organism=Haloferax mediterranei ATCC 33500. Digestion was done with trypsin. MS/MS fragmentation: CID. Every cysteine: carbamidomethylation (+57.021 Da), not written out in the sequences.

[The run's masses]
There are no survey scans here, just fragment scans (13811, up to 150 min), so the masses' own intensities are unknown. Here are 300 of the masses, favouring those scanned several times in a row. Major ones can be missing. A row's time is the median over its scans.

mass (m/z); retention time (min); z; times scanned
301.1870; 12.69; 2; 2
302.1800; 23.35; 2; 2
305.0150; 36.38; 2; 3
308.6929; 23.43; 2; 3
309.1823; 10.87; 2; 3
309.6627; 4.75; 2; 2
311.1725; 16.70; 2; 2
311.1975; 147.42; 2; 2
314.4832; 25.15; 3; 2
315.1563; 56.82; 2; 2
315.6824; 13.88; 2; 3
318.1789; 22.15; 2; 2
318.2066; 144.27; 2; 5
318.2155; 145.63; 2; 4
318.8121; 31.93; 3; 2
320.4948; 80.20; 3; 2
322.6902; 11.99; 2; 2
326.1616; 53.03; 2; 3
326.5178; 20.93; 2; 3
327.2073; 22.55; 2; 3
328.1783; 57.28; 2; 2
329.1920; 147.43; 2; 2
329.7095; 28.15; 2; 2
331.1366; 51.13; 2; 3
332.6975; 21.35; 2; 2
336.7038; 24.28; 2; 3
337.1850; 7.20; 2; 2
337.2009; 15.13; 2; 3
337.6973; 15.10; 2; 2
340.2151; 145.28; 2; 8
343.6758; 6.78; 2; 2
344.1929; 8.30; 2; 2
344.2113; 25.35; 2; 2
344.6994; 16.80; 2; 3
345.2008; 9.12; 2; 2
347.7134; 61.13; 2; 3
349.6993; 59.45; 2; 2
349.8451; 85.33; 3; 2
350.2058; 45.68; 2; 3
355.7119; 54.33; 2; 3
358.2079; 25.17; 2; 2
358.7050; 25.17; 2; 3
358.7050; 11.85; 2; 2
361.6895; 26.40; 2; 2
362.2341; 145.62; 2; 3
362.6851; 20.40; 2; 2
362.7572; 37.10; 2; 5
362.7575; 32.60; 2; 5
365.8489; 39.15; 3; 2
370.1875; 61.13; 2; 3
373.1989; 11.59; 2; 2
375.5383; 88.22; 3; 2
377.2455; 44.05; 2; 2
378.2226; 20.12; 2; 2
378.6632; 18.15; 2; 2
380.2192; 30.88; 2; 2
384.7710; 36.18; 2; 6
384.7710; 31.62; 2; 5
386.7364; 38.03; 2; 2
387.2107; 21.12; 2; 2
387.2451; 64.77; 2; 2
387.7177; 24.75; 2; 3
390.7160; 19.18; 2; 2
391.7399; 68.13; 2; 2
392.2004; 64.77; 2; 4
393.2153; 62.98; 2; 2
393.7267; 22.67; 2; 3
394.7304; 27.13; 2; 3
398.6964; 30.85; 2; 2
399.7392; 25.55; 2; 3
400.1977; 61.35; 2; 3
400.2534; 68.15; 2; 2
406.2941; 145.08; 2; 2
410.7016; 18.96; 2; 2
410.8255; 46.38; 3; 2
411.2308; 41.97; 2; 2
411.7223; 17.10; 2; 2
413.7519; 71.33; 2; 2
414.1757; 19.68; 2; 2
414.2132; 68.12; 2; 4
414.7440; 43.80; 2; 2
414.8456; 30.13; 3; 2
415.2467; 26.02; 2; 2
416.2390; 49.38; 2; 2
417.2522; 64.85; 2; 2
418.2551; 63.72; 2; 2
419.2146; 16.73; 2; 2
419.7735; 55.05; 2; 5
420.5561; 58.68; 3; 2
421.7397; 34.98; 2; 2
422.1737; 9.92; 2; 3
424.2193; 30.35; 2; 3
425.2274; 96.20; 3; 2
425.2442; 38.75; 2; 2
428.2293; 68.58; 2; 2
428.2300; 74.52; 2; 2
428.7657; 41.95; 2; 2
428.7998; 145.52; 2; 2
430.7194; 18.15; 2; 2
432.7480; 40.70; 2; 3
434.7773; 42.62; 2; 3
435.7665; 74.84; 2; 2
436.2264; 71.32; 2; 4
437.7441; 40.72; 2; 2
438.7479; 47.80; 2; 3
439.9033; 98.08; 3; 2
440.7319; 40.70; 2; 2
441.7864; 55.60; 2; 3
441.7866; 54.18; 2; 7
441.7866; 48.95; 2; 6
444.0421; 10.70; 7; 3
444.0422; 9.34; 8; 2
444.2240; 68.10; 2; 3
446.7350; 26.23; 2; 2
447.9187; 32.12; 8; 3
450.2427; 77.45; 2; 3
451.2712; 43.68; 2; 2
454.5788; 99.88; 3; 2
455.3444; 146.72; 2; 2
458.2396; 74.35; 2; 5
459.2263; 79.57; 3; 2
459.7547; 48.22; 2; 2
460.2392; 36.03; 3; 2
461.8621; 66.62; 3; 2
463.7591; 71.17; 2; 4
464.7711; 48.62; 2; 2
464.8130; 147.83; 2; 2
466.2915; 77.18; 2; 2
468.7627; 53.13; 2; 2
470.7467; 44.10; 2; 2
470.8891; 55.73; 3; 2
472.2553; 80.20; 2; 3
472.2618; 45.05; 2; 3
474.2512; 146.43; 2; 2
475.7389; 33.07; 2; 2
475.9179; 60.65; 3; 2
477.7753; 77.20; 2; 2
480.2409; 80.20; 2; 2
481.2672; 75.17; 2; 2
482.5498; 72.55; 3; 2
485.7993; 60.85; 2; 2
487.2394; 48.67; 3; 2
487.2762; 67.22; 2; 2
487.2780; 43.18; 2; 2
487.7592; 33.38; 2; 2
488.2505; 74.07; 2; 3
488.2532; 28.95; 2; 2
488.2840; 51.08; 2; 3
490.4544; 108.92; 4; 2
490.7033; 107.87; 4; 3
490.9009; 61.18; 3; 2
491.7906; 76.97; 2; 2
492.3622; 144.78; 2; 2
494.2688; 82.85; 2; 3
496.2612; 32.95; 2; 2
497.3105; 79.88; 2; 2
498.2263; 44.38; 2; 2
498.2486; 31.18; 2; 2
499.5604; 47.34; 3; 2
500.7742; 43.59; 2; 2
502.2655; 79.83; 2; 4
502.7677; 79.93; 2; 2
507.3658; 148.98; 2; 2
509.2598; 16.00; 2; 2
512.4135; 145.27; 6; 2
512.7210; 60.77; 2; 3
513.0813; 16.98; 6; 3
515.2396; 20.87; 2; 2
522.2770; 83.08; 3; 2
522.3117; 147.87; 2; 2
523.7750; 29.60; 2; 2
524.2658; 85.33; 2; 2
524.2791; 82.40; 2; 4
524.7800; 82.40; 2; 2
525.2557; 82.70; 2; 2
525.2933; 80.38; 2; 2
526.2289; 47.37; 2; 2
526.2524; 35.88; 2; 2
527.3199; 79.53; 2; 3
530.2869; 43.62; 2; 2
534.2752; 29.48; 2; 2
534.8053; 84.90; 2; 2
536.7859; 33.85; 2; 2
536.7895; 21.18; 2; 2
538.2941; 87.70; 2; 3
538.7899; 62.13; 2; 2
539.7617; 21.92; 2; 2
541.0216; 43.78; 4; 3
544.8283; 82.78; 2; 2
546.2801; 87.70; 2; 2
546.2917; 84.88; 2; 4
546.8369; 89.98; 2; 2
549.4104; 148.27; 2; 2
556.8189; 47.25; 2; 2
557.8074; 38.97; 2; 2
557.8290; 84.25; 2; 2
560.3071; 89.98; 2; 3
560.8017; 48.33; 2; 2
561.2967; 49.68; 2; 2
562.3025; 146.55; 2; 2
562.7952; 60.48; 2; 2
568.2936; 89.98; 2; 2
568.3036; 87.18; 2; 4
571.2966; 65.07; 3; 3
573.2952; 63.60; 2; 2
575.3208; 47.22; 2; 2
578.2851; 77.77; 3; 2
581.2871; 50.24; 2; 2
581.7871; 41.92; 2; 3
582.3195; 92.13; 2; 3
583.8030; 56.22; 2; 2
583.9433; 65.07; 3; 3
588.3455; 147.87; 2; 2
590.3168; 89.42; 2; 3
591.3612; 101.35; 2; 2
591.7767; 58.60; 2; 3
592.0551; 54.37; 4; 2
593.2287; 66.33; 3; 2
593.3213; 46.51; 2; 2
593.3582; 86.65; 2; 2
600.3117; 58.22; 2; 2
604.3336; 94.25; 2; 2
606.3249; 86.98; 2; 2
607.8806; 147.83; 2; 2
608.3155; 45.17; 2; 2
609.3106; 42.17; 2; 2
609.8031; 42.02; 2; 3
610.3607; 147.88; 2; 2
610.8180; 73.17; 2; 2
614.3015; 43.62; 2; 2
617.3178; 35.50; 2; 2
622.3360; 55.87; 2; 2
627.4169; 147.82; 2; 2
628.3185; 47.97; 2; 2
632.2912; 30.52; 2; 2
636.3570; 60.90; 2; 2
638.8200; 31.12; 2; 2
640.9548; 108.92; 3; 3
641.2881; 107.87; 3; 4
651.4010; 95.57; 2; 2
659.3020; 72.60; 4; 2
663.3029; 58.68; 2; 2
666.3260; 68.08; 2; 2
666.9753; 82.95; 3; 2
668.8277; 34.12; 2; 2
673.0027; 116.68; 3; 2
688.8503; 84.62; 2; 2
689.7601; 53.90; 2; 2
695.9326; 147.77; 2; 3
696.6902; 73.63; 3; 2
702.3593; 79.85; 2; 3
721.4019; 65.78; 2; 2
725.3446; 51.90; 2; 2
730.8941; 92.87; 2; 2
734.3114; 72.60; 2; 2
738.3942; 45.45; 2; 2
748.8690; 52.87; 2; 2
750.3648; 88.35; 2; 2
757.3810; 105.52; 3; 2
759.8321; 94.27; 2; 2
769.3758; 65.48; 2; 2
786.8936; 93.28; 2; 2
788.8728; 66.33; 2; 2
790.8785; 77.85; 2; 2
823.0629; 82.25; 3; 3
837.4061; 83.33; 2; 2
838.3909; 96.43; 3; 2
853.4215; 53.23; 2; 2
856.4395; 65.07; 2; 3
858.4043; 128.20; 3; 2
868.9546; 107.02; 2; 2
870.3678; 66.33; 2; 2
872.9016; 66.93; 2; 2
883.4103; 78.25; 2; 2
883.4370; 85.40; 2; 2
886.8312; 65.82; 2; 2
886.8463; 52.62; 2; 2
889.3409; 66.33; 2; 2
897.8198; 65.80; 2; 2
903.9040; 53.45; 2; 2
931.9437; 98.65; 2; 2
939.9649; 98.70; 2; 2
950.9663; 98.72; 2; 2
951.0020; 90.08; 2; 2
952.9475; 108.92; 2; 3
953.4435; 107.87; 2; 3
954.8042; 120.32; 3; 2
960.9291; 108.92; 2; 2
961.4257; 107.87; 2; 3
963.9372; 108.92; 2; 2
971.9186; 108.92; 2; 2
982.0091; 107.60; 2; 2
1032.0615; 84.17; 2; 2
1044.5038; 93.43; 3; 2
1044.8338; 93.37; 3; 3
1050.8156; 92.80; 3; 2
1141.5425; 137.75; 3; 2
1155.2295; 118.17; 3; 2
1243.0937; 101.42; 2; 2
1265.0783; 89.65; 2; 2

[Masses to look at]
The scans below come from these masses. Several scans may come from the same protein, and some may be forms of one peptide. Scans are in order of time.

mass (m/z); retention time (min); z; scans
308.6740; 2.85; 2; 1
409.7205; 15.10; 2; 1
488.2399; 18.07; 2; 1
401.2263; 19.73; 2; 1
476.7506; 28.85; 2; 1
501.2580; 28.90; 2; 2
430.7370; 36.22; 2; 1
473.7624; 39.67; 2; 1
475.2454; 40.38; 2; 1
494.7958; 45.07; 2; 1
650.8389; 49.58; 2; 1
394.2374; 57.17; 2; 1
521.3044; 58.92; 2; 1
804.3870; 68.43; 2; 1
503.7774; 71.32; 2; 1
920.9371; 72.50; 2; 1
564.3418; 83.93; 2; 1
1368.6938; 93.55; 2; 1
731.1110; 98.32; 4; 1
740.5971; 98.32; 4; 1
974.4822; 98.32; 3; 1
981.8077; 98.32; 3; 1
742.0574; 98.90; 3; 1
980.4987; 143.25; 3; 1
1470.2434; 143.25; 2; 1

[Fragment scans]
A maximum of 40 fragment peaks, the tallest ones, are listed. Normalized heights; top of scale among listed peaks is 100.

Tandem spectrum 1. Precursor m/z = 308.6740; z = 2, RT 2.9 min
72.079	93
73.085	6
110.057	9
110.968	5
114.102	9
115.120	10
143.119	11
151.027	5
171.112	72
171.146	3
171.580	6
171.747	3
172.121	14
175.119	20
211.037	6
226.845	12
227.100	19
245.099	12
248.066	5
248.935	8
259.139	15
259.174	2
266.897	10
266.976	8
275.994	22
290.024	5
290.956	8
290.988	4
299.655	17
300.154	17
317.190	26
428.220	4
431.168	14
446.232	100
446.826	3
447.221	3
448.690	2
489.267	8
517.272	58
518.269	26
Labelled peaks: no ion series assigned
Matches: unknown

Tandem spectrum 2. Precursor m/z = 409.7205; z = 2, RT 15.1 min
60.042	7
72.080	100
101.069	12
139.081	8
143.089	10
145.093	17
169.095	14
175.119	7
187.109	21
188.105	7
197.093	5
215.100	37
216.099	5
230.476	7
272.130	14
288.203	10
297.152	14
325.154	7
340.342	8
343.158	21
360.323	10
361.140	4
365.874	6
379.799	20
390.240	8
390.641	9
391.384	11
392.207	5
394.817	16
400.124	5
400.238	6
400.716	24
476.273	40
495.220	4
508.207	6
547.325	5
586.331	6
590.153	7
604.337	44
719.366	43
Labelled peaks: 72.080 imm(V) | 604.337 y6 | 719.366 y7 | 215.100 b2 | 400.716 precursor-H2O 2+ | 187.109 a2 | 343.158 b4 | 288.203 y2 | 175.119 y1 | 325.154 b4-H2O | 586.331 y6-H2O | 197.093 b2-H2O | 547.325 y5 | 216.099 GAS internal
Matches: {"VDGASTLR": "99%"}
Protein: ABC transporter permease (ugpA, I3R8K5)

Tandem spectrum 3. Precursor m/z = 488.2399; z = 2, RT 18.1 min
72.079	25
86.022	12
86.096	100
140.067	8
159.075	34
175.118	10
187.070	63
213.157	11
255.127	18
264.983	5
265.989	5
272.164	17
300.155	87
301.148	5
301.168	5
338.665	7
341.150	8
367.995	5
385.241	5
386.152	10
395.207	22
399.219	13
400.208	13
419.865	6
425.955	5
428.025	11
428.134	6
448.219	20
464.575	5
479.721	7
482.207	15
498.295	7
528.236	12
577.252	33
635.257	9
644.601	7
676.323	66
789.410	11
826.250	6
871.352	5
Labelled peaks: 86.096 imm(L/I) | 300.155 b3 | 676.323 y6 | 187.070 b2 | 159.075 a2 | 577.252 y5 | 72.079 imm(V) | 395.207 y7 2+ | 448.219 y4 | 272.164 a3 | 399.219 b4 | 213.157 IV internal | 789.410 y7 | 175.118 y1 | 338.665 y6 2+ | 479.721 precursor-NH3 2+
Matches: {"DAIVEEGSR": "99%"}
Protein: Mechanosensitive ion channel family protein (BM92_12150, M0IVM7)

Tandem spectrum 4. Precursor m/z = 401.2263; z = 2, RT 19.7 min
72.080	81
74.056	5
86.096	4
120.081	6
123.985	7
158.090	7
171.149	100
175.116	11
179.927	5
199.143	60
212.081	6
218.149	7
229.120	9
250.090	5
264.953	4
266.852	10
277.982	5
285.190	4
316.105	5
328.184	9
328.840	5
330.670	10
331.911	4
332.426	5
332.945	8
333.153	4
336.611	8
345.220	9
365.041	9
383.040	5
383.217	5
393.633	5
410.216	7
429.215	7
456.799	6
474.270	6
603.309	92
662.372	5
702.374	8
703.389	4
Labelled peaks: 171.149 a2 | 603.309 y5 | 72.080 imm(V) | 199.143 b2 | 175.116 y1 | 328.184 b3 | 345.220 y3 | 229.120 y4-NH3 2+ | 702.374 y6 | 158.090 y1-NH3 | 474.270 y4 | 86.096 imm(L/I)
Matches: {"VVEEGLR": "98%"}
Protein: Mechanosensitive ion channel family protein (BM92_12150, M0IVM7)

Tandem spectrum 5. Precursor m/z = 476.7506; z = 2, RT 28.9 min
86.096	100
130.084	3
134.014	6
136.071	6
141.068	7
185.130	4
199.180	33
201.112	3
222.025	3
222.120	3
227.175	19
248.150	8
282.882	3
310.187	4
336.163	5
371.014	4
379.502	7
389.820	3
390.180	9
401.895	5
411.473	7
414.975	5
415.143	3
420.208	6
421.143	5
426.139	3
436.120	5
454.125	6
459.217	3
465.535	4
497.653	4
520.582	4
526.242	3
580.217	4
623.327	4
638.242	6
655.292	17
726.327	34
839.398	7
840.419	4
Labelled peaks: 86.096 imm(L/I) | 726.327 y6 | 199.180 a2 | 227.175 b2 | 655.292 y5 | 420.208 y7 2+ | 526.242 y4 | 130.084 y1-NH3
Matches: {"ILAEYDTK": "95%"}
Protein: DNA-directed RNA polymerase (rpoB'', I3R1G0)

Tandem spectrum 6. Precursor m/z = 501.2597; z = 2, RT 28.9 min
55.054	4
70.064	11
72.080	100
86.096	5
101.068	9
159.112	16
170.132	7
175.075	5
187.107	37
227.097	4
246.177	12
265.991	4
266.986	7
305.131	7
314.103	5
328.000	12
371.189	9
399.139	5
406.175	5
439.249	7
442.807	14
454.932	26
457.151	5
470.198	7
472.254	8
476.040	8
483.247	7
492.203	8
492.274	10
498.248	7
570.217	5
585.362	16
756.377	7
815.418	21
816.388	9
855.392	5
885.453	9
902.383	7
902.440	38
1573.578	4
Labelled peaks: 72.080 imm(V) | 902.440 y8 | 187.107 b2 | 815.418 y7 | 159.112 a2 | 585.362 y5 | 246.177 y2 | 70.064 imm(P) | 439.249 PEIV internal | 855.392 b8 | 457.151 DDPE internal | 86.096 imm(L/I)
Matches: {"VSDDPEIVK": "98%"}
Protein: DNA-directed RNA polymerase (rpoB'', I3R1G0)

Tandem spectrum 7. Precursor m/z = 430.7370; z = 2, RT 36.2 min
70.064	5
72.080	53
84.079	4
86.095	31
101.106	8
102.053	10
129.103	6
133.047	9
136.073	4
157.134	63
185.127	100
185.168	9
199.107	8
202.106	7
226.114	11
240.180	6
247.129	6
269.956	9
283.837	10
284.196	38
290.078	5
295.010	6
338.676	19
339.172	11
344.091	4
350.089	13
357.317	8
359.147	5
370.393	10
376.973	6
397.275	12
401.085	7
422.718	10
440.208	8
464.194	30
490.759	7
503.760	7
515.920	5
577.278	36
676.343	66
Labelled peaks: 185.127 b2 | 676.343 y5 | 157.134 a2 | 72.080 imm(V) | 284.196 b3 | 577.278 y4 | 86.095 imm(L/I) | 464.194 y3 | 338.676 y5 2+ | 397.275 b4 | 290.078 CE internal
Matches: {"ALVLCER": "75%"}
Protein: DNA-directed RNA polymerase (rpoB'', I3R1G0), if the peptide is right

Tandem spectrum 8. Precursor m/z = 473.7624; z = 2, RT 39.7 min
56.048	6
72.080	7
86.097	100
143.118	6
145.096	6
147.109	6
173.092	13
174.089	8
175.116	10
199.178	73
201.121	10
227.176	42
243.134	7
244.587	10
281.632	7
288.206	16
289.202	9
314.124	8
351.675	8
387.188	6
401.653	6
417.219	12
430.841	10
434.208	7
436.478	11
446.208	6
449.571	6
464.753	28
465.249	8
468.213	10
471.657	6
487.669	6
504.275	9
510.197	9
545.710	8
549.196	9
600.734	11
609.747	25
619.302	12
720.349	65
Labelled peaks: 86.097 imm(L/I) | 199.178 a2 | 720.349 y6 | 227.176 b2 | 464.753 precursor-H2O 2+ | 417.219 y7 2+ | 619.302 y5 | 175.116 y1 | 504.275 y4 | 351.675 y6-H2O 2+ | 465.249 precursor-NH3 2+
Matches: {"LLTDTDIR": "99%"}
Protein: AsnC family transcriptional regulator (lrp, I3R177)

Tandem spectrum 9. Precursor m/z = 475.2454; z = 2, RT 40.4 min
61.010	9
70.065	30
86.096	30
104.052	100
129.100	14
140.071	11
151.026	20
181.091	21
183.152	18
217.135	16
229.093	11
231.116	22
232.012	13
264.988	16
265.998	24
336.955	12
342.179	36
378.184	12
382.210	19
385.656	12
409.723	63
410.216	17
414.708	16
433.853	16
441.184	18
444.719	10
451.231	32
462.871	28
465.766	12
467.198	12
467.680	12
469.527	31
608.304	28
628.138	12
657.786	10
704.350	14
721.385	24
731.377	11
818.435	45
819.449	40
Labelled peaks: 104.052 imm(M) | 409.723 y8 2+ | 818.435 y8 | 342.179 b3 | 86.096 imm(L/I) | 70.065 imm(P) | 608.304 y6 | 721.385 y7 | 231.116 MV internal | 181.091 y4-NH3 2+ | 129.100 y1-H2O | 704.350 y7-NH3
Matches: {"MPIMVGSSK": "90%"}
Protein: DNA-directed RNA polymerase (rpoB'', I3R1G0)

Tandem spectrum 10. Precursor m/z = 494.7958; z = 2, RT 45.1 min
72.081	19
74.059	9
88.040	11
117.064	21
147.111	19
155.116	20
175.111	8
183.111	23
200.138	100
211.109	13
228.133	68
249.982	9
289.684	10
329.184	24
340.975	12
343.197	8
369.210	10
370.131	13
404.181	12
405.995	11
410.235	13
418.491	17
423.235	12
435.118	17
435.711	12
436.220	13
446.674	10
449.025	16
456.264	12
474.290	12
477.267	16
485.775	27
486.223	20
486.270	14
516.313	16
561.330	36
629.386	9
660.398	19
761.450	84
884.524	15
Labelled peaks: 200.138 a2 | 761.450 y7 | 228.133 b2 | 561.330 y5 | 485.775 precursor-H2O 2+ | 329.184 b3 | 660.398 y6 | 72.081 imm(V) | 486.270 precursor-NH3 2+ | 211.109 b2-NH3 | 410.235 b4-H2O | 74.059 imm(T)
Matches: {"NLTVSTVVR": "75%"}
Protein: DNA-directed RNA polymerase (rpoB'', I3R1G0), if the peptide is right

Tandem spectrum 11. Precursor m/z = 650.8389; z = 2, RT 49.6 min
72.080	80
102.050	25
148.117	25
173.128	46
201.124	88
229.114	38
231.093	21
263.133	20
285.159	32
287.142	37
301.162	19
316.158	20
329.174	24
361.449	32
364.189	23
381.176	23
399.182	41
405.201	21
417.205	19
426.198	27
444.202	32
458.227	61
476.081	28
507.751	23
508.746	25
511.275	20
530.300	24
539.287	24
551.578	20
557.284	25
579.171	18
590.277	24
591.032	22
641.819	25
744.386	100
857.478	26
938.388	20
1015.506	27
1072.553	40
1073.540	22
Labelled peaks: 744.386 y6 | 201.124 a2 | 72.080 imm(V) | 1072.553 y10 | 229.114 b2 | 444.202 b5 | 426.198 b5-H2O | 857.478 y7 | 557.284 b6 | 641.819 precursor-H2O 2+ | 539.287 b6-H2O | 364.189 y6-NH3 2+ | 405.201 y3
Matches: {"VEGSALPEITER": "90%"}
Protein: AsnC family transcriptional regulator (lrp, I3R177)

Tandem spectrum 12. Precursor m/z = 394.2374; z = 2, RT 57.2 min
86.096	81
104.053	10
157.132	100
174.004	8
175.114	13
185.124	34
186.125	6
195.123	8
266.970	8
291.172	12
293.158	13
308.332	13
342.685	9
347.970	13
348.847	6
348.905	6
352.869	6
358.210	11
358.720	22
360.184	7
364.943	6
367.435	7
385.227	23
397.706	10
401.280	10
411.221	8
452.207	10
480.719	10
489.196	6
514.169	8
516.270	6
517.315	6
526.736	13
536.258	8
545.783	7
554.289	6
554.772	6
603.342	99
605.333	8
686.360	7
Labelled peaks: 157.132 a2 | 603.342 y5 | 86.096 imm(L/I) | 385.227 precursor-H2O 2+ | 358.720 y6 2+ | 401.280 y3
Matches: {"ALSDLLR": "85%"}
Protein: CopG family transcriptional regulator (HFX_2647, I3R7W5)

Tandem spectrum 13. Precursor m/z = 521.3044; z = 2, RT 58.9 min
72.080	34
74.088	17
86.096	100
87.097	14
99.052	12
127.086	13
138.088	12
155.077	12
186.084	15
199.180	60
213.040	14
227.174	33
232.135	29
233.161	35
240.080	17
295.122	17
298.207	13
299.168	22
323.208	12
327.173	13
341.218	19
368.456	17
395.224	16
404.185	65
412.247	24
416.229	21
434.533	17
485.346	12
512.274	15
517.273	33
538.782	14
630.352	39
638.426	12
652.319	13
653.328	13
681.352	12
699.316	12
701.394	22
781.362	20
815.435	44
Labelled peaks: 86.096 imm(L/I) | 404.185 y4 | 199.180 a2 | 815.435 y8 | 630.352 y6 | 227.174 b2 | 517.273 y5 | 412.247 b4 | 299.168 INA internal | 701.394 y7 | 341.218 b3 | 395.224 b4-NH3 | 638.426 b6 | 323.208 b3-H2O
Matches: {"LINALLGDGR": "99%"}
Protein: AsnC family transcriptional regulator (lrp, I3R177)

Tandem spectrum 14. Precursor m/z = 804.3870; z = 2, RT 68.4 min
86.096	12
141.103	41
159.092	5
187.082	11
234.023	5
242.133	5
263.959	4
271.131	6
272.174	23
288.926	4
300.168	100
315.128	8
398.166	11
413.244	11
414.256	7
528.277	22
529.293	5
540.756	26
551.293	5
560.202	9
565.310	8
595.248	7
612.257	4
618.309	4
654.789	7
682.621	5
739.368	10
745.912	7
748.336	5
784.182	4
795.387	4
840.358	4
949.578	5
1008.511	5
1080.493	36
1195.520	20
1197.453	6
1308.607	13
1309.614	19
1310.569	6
Labelled peaks: 300.168 b2 | 1080.493 y10 | 540.756 y10 2+ | 272.174 a2 | 528.277 b4 | 1195.520 y11 | 1309.614 y12 isotope | 1308.607 y12 | 86.096 imm(L/I) | 739.368 y7 | 565.310 y5 | 159.092 imm(W) | 795.387 precursor-H2O 2+
Matches: {"LWIDPDESSYGAVR": "90%"}
Protein: Mechanosensitive ion channel family protein (BM92_12150, M0IVM7)

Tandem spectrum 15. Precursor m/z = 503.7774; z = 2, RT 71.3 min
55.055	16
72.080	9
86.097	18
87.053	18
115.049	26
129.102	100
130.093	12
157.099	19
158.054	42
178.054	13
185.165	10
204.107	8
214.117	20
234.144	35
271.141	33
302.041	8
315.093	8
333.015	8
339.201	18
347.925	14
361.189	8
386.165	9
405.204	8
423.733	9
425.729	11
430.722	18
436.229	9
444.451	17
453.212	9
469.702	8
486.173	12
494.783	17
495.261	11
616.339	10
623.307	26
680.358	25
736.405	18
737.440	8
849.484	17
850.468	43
Labelled peaks: 129.102 a2 | 850.468 y8 | 234.144 y2 | 680.358 y6 | 214.117 b3 | 157.099 b2 | 86.097 imm(L/I) | 494.783 precursor-H2O 2+ | 425.729 y8 2+ | 495.261 precursor-NH3 2+ | 72.080 imm(V)
Matches: {"GVGLDFLASK": "90%"}
Protein: ABC transporter permease (ugpA, I3R8K5)

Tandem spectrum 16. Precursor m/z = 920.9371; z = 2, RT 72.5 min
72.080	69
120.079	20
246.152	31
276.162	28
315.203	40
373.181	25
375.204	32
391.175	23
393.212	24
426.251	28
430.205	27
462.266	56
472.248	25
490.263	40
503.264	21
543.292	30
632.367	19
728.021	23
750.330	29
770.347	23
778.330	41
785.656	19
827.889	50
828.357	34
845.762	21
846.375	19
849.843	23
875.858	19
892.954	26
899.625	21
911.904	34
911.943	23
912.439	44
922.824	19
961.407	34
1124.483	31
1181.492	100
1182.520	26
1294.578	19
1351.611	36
Labelled peaks: 1181.492 y10 | 72.080 imm(V) | 462.266 a5 | 827.889 y15 2+ | 912.439 precursor-NH3 2+ | 490.263 b5 | 1351.611 y12 | 961.407 y8 | 246.152 y2 | 1124.483 y9 | 472.248 b5-H2O | 911.943 precursor-H2O 2+ | 503.264 y4 | 120.079 imm(F) | 846.375 y7 | 1294.578 y11
Matches: {"VSVGFGIGYDDDIEQAR": "99%"}
Protein: Mechanosensitive ion channel family protein (BM92_12150, M0IVM7)

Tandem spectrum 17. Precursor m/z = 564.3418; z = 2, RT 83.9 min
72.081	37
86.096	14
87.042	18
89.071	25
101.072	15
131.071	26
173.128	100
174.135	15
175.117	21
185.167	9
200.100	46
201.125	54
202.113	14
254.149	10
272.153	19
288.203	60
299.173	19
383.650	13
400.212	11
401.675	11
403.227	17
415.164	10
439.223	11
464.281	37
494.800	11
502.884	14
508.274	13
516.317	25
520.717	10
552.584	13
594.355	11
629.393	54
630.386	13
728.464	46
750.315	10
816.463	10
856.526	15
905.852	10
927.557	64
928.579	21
Labelled peaks: 173.128 a2 | 927.557 y8 | 288.203 y2 | 629.393 y5 | 201.125 b2 | 728.464 y6 | 200.100 AQ internal | 72.081 imm(V) | 464.281 y8 2+ | 516.317 y4 | 175.117 y1 | 403.227 y3 | 856.526 y7 | 86.096 imm(L/I) | 400.212 b4 | 594.355 b6-H2O | 254.149 b3-H2O
Matches: {"TVAQVLLDLR": "99%"}
Protein: CopG family transcriptional regulator (HFX_2647, I3R7W5)

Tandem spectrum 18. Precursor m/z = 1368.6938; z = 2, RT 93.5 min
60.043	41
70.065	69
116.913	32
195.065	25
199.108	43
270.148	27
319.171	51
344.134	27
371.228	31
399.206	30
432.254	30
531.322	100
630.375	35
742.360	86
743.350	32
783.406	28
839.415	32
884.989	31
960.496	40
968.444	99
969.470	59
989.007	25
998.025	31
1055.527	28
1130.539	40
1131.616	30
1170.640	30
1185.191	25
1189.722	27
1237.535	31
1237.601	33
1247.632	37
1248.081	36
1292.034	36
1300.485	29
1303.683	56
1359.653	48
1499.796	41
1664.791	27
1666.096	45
Labelled peaks: 531.322 y5 | 968.444 b9 | 742.360 b7 | 70.065 imm(P) | 1303.683 y13 | 319.171 y3 | 199.108 PT internal | 60.043 imm(S) | 1499.796 y15 | 960.496 y10 | 1247.632 y25 2+ | 1237.601 b12 | 839.415 b8 | 884.989 y18 2+ | 998.025 y20 2+ | 432.254 y4 | 1055.527 y21 2+ | 989.007 y20-H2O 2+
Matches: {"IEGVLDDPEPTAPVTELGDSAVVLSGR": "90%"}
Protein: Mechanosensitive ion channel family protein (BM92_12150, M0IVM7)

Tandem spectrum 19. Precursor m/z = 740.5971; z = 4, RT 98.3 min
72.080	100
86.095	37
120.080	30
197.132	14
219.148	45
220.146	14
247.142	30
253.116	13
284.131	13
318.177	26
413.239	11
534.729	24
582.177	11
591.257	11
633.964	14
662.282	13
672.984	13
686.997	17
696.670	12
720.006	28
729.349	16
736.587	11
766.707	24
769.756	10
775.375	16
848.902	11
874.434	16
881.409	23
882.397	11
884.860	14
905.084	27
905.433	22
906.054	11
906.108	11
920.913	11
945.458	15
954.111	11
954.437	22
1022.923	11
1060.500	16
Labelled peaks: 72.080 imm(V) | 219.148 a2 | 86.095 imm(L/I) | 120.080 imm(F) | 247.142 b2 | 905.084 y25 3+ | 318.177 b3 | 881.409 y24 3+ | 954.437 y26 3+ isotope | 775.375 y6 | 874.434 y7 | 1060.500 y9 | 945.458 y8 | 662.282 y5 | 954.111 y26 3+ | 413.239 GLEI internal | 591.257 y4
Matches: {"VFAVQEGAIDAGLEIPHNDAVLADWDR with a calcium ion in place of two protons (+37.947 Da); the site is not settled": "40%"}
Protein: Large ribosomal subunit protein uL18 (rpl18, P50561), if the peptide is right

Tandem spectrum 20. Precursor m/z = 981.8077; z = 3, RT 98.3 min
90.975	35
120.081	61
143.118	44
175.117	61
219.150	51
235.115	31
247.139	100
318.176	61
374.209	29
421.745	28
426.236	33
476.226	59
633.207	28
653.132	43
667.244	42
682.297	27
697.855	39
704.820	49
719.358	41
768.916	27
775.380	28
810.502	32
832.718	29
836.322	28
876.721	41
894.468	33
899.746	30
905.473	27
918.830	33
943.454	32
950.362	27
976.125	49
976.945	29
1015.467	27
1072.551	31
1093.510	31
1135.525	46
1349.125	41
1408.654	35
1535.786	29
Labelled peaks: 247.139 b2 | 175.117 y1 | 120.081 imm(F) | 318.176 b3 | 476.226 y3 | 219.150 a2 | 704.820 y12 2+ | 976.125 precursor-NH3 3+ | 1349.125 y25 2+ | 1408.654 y12 | 1535.786 b15 | 775.380 y6
Matches: {"VFAVQEGAIDAGLEIPHNDAVLADWDR plus a sodium ion in place of a proton (+21.982 Da), site not determined": "40%"}
Protein: Large ribosomal subunit protein uL18 (rpl18, P50561), if the peptide is right

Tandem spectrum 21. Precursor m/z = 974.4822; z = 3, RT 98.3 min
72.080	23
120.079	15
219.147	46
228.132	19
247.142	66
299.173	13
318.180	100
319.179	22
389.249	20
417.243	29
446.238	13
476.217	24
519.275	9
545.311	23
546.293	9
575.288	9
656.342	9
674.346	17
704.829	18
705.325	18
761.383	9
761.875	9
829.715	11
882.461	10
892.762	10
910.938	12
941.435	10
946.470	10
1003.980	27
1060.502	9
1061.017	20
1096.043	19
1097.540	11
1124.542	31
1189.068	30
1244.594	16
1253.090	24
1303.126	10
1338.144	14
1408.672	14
Labelled peaks: 318.180 b3 | 247.142 b2 | 219.147 a2 | 1124.542 y21 2+ | 1189.068 y22 2+ | 417.243 b4 | 1003.980 y18 2+ | 476.217 y3 | 1253.090 y23 2+ | 545.311 b5 | 72.080 imm(V) | 228.132 VQ internal | 1096.043 y20 2+ | 705.325 y12 2+ isotope | 704.829 y12 2+ | 674.346 b6 | 1244.594 y23-NH3 2+ | 120.079 imm(F) | 1408.672 y12 | 1338.144 y25 2+ | 446.238 FAVQ internal | 910.938 y16 2+ | 946.470 y17 2+ | 656.342 b6-H2O | 1060.502 y9 | 761.383 y13 2+
Matches: {"VFAVQEGAIDAGLEIPHNDAVLADWDR": "99%"}
Protein: Large ribosomal subunit protein uL18 (rpl18, P50561)

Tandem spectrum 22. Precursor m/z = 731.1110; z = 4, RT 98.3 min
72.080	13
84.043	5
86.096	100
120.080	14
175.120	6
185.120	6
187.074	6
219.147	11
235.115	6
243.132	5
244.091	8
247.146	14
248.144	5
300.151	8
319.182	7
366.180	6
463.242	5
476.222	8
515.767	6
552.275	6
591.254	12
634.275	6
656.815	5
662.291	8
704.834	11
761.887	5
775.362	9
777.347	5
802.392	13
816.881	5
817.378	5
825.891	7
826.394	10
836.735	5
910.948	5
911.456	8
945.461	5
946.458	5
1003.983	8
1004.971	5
Same neutral mass as scan 21, at another charge and at about the same time. Recurring here: scan 21's b2, y3, y12 2+, y16 2+, y17 2+ and y18 2+.
Labelled peaks: 86.096 imm(L/I) | 247.146 b2 | 120.080 imm(F) | 72.080 imm(V) | 591.254 y4 | 219.147 a2 | 704.834 y12 2+ | 826.394 y14 2+ isotope | 775.362 y6 | 1003.983 y18 2+ | 662.291 y5 | 911.456 y16 2+ isotope | 244.091 DAG internal | 476.222 y3 | 825.891 y14 2+ | 175.120 y1 | 910.948 y16 2+ | 817.378 y14-NH3 2+ | 243.132 LE internal | 946.458 y17 2+ | 945.461 y8 | 816.881 y14-H2O 2+
Matches: {"VFAVQEGAIDAGLEIPHNDAVLADWDR": "90%"}
Protein: Large ribosomal subunit protein uL18 (rpl18, P50561)

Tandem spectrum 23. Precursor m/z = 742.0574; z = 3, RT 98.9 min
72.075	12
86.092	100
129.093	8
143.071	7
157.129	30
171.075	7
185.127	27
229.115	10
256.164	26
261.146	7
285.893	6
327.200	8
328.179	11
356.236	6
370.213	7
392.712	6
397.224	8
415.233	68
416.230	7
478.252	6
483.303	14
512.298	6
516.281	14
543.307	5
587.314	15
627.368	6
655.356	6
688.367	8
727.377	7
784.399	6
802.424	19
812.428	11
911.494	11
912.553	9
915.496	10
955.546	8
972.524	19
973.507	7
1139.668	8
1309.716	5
Labelled peaks: 415.233 y4 | 185.127 b2 | 256.164 b3 | 802.424 y8 | 972.524 y10 | 587.314 y6 | 483.303 b6 | 516.281 y5 | 911.494 b10 | 812.428 b9 | 915.496 y9 | 688.367 y7 | 327.200 b4 | 397.224 y4-H2O | 784.399 y8-H2O | 478.252 y10-NH3 2+ | 543.307 y11 2+ | 1309.716 b14
Matches: {"ALAAGVEEAVLDIGLNTATPGNK": "90%"}
Protein: Large ribosomal subunit protein uL18 (rpl18, P50561)

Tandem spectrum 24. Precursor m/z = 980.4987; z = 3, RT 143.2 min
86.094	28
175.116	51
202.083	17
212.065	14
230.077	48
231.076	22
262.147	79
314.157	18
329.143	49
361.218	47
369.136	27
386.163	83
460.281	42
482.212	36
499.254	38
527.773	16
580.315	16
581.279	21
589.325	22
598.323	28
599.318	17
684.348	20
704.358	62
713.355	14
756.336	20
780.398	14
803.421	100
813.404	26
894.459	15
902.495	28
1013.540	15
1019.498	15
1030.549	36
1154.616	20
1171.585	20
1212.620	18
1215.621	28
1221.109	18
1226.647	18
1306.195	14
Labelled peaks: 803.421 y7 | 386.163 b4 | 262.147 y2 | 704.358 y6 | 175.116 y1 | 329.143 b3 | 230.077 b2 | 361.218 y3 | 460.281 y4 | 499.254 b5 | 482.212 b5-NH3 | 1030.549 y9 | 1215.621 y11 | 86.094 imm(L/I) | 598.323 b6 | 902.495 y8 | 369.136 b4-NH3 | 813.404 b9 | 589.325 y5 | 581.279 b6-NH3 | 1171.585 y22 2+ | 1154.616 b12 | 1212.620 y23-NH3 2+ | 1221.109 y23 2+ | 202.083 a2 | 599.318 y11-H2O 2+ | 580.315 b6-H2O | 1013.540 y9-NH3 | 894.459 b10-H2O | 212.065 b2-H2O | 1306.195 y25 2+
Matches: {"DNVGIVGGTVLEALEQEGQQVVDEVVSR": "99%"}
Protein: Universal stress protein (usp1, I3R429)

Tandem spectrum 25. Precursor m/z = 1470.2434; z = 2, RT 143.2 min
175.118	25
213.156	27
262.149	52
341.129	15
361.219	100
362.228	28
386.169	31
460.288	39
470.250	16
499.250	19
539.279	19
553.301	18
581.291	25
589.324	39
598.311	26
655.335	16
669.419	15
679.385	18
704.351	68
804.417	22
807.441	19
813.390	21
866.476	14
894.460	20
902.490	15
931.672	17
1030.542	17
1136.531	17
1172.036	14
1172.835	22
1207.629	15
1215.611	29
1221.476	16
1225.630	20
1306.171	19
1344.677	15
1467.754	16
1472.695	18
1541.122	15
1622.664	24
The same neutral mass as scan 24, in a different charge state and at about the same time. Shared peaks include that scan's y3, y4, y5, y6, y8, y9, y11 and y25 2+.
Labelled peaks: 361.219 y3 | 704.351 y6 | 262.149 y2 | 589.324 y5 | 460.288 y4 | 386.169 b4 | 1215.611 y11 | 213.156 IV internal | 598.311 b6 | 581.291 b6-NH3 | 175.118 y1 | 813.390 b9 | 1225.630 b13 | 894.460 b10-H2O | 499.250 b5 | 1306.171 y25 2+ | 1472.695 y13 | 1030.542 y9 | 655.335 b7 | 1467.754 b15 | 902.490 y8 | 1344.677 y12 | 1207.629 b13-H2O
Matches: {"DNVGIVGGTVLEALEQEGQQVVDEVVSR": "99%"}
Protein: Universal stress protein (usp1, I3R429)

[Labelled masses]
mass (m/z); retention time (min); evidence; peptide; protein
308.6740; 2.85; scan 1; unknown; -
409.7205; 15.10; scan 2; VDGASTLR; ugpA
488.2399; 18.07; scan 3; DAIVEEGSR; Mechanosensitive ion channel family protein (M0IVM7)
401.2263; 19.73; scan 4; VVEEGLR; Mechanosensitive ion channel family protein (M0IVM7)
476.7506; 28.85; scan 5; ILAEYDTK; rpoB''
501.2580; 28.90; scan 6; VSDDPEIVK; rpoB''
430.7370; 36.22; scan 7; ALVLCER (uncertain); rpoB'', if the peptide is right
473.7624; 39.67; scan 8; LLTDTDIR; lrp
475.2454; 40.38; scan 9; MPIMVGSSK; rpoB''
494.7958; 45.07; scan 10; NLTVSTVVR (uncertain); rpoB'', if the peptide is right
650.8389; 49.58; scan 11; VEGSALPEITER; lrp
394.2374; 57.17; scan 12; ALSDLLR; CopG family transcriptional regulator (I3R7W5)
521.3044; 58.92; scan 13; LINALLGDGR; lrp
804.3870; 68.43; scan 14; LWIDPDESSYGAVR; Mechanosensitive ion channel family protein (M0IVM7)
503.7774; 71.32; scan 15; GVGLDFLASK; ugpA
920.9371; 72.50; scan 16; VSVGFGIGYDDDIEQAR; Mechanosensitive ion channel family protein (M0IVM7)
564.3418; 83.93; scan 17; TVAQVLLDLR; CopG family transcriptional regulator (I3R7W5)
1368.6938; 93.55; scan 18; IEGVLDDPEPTAPVTELGDSAVVLSGR; Mechanosensitive ion channel family protein (M0IVM7)
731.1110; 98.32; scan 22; VFAVQEGAIDAGLEIPHNDAVLADWDR; rpl18
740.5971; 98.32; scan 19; VFAVQEGAIDAGLEIPHNDAVLADWDR with a calcium ion in place of two protons (+37.947 Da); the site is not settled (only a guess); rpl18, if the peptide is right
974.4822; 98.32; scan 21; VFAVQEGAIDAGLEIPHNDAVLADWDR; rpl18
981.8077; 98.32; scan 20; VFAVQEGAIDAGLEIPHNDAVLADWDR + a sodium ion in place of a proton (+21.982 Da) (site open) (only a guess); rpl18, if the peptide is right
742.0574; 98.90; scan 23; ALAAGVEEAVLDIGLNTATPGNK; rpl18
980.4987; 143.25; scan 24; DNVGIVGGTVLEALEQEGQQVVDEVVSR; usp1
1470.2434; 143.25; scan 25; DNVGIVGGTVLEALEQEGQQVVDEVVSR; usp1

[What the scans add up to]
- Scans 2 and 15: 2 peptides of ABC transporter permease (ugpA, I3R8K5). These scans cover residues 188-197 and 258-265 of its 357 residues.
- Scans 3, 4, 14, 16 and 18: 5 peptides of Mechanosensitive ion channel family protein (BM92_12150, M0IVM7). These scans cover residues 47-53 and 184-250 of its 293 residues.
- Scans 5, 6 and 9: 3 peptides of DNA-directed RNA polymerase (rpoB'', I3R1G0). These scans cover residues 126-134, 179-186 and 249-257 of its 521 residues. Scans 7 and 10 may belong here too.
- Scans 8, 11 and 13: 3 peptides of AsnC family transcriptional regulator (lrp, I3R177). These scans cover residues 10-19, 73-84 and 122-129 of its 152 residues.
- Scans 12 and 17: 2 peptides of CopG family transcriptional regulator (HFX_2647, I3R7W5). These scans cover residues 157-166 and 181-187 of its 298 residues.
- Scans 21, 22 and 23: 2 peptides of Large ribosomal subunit protein uL18 (rpl18, P50561). These scans cover residues 93-142 of its 184 residues. Scans 19 and 20 may belong here too.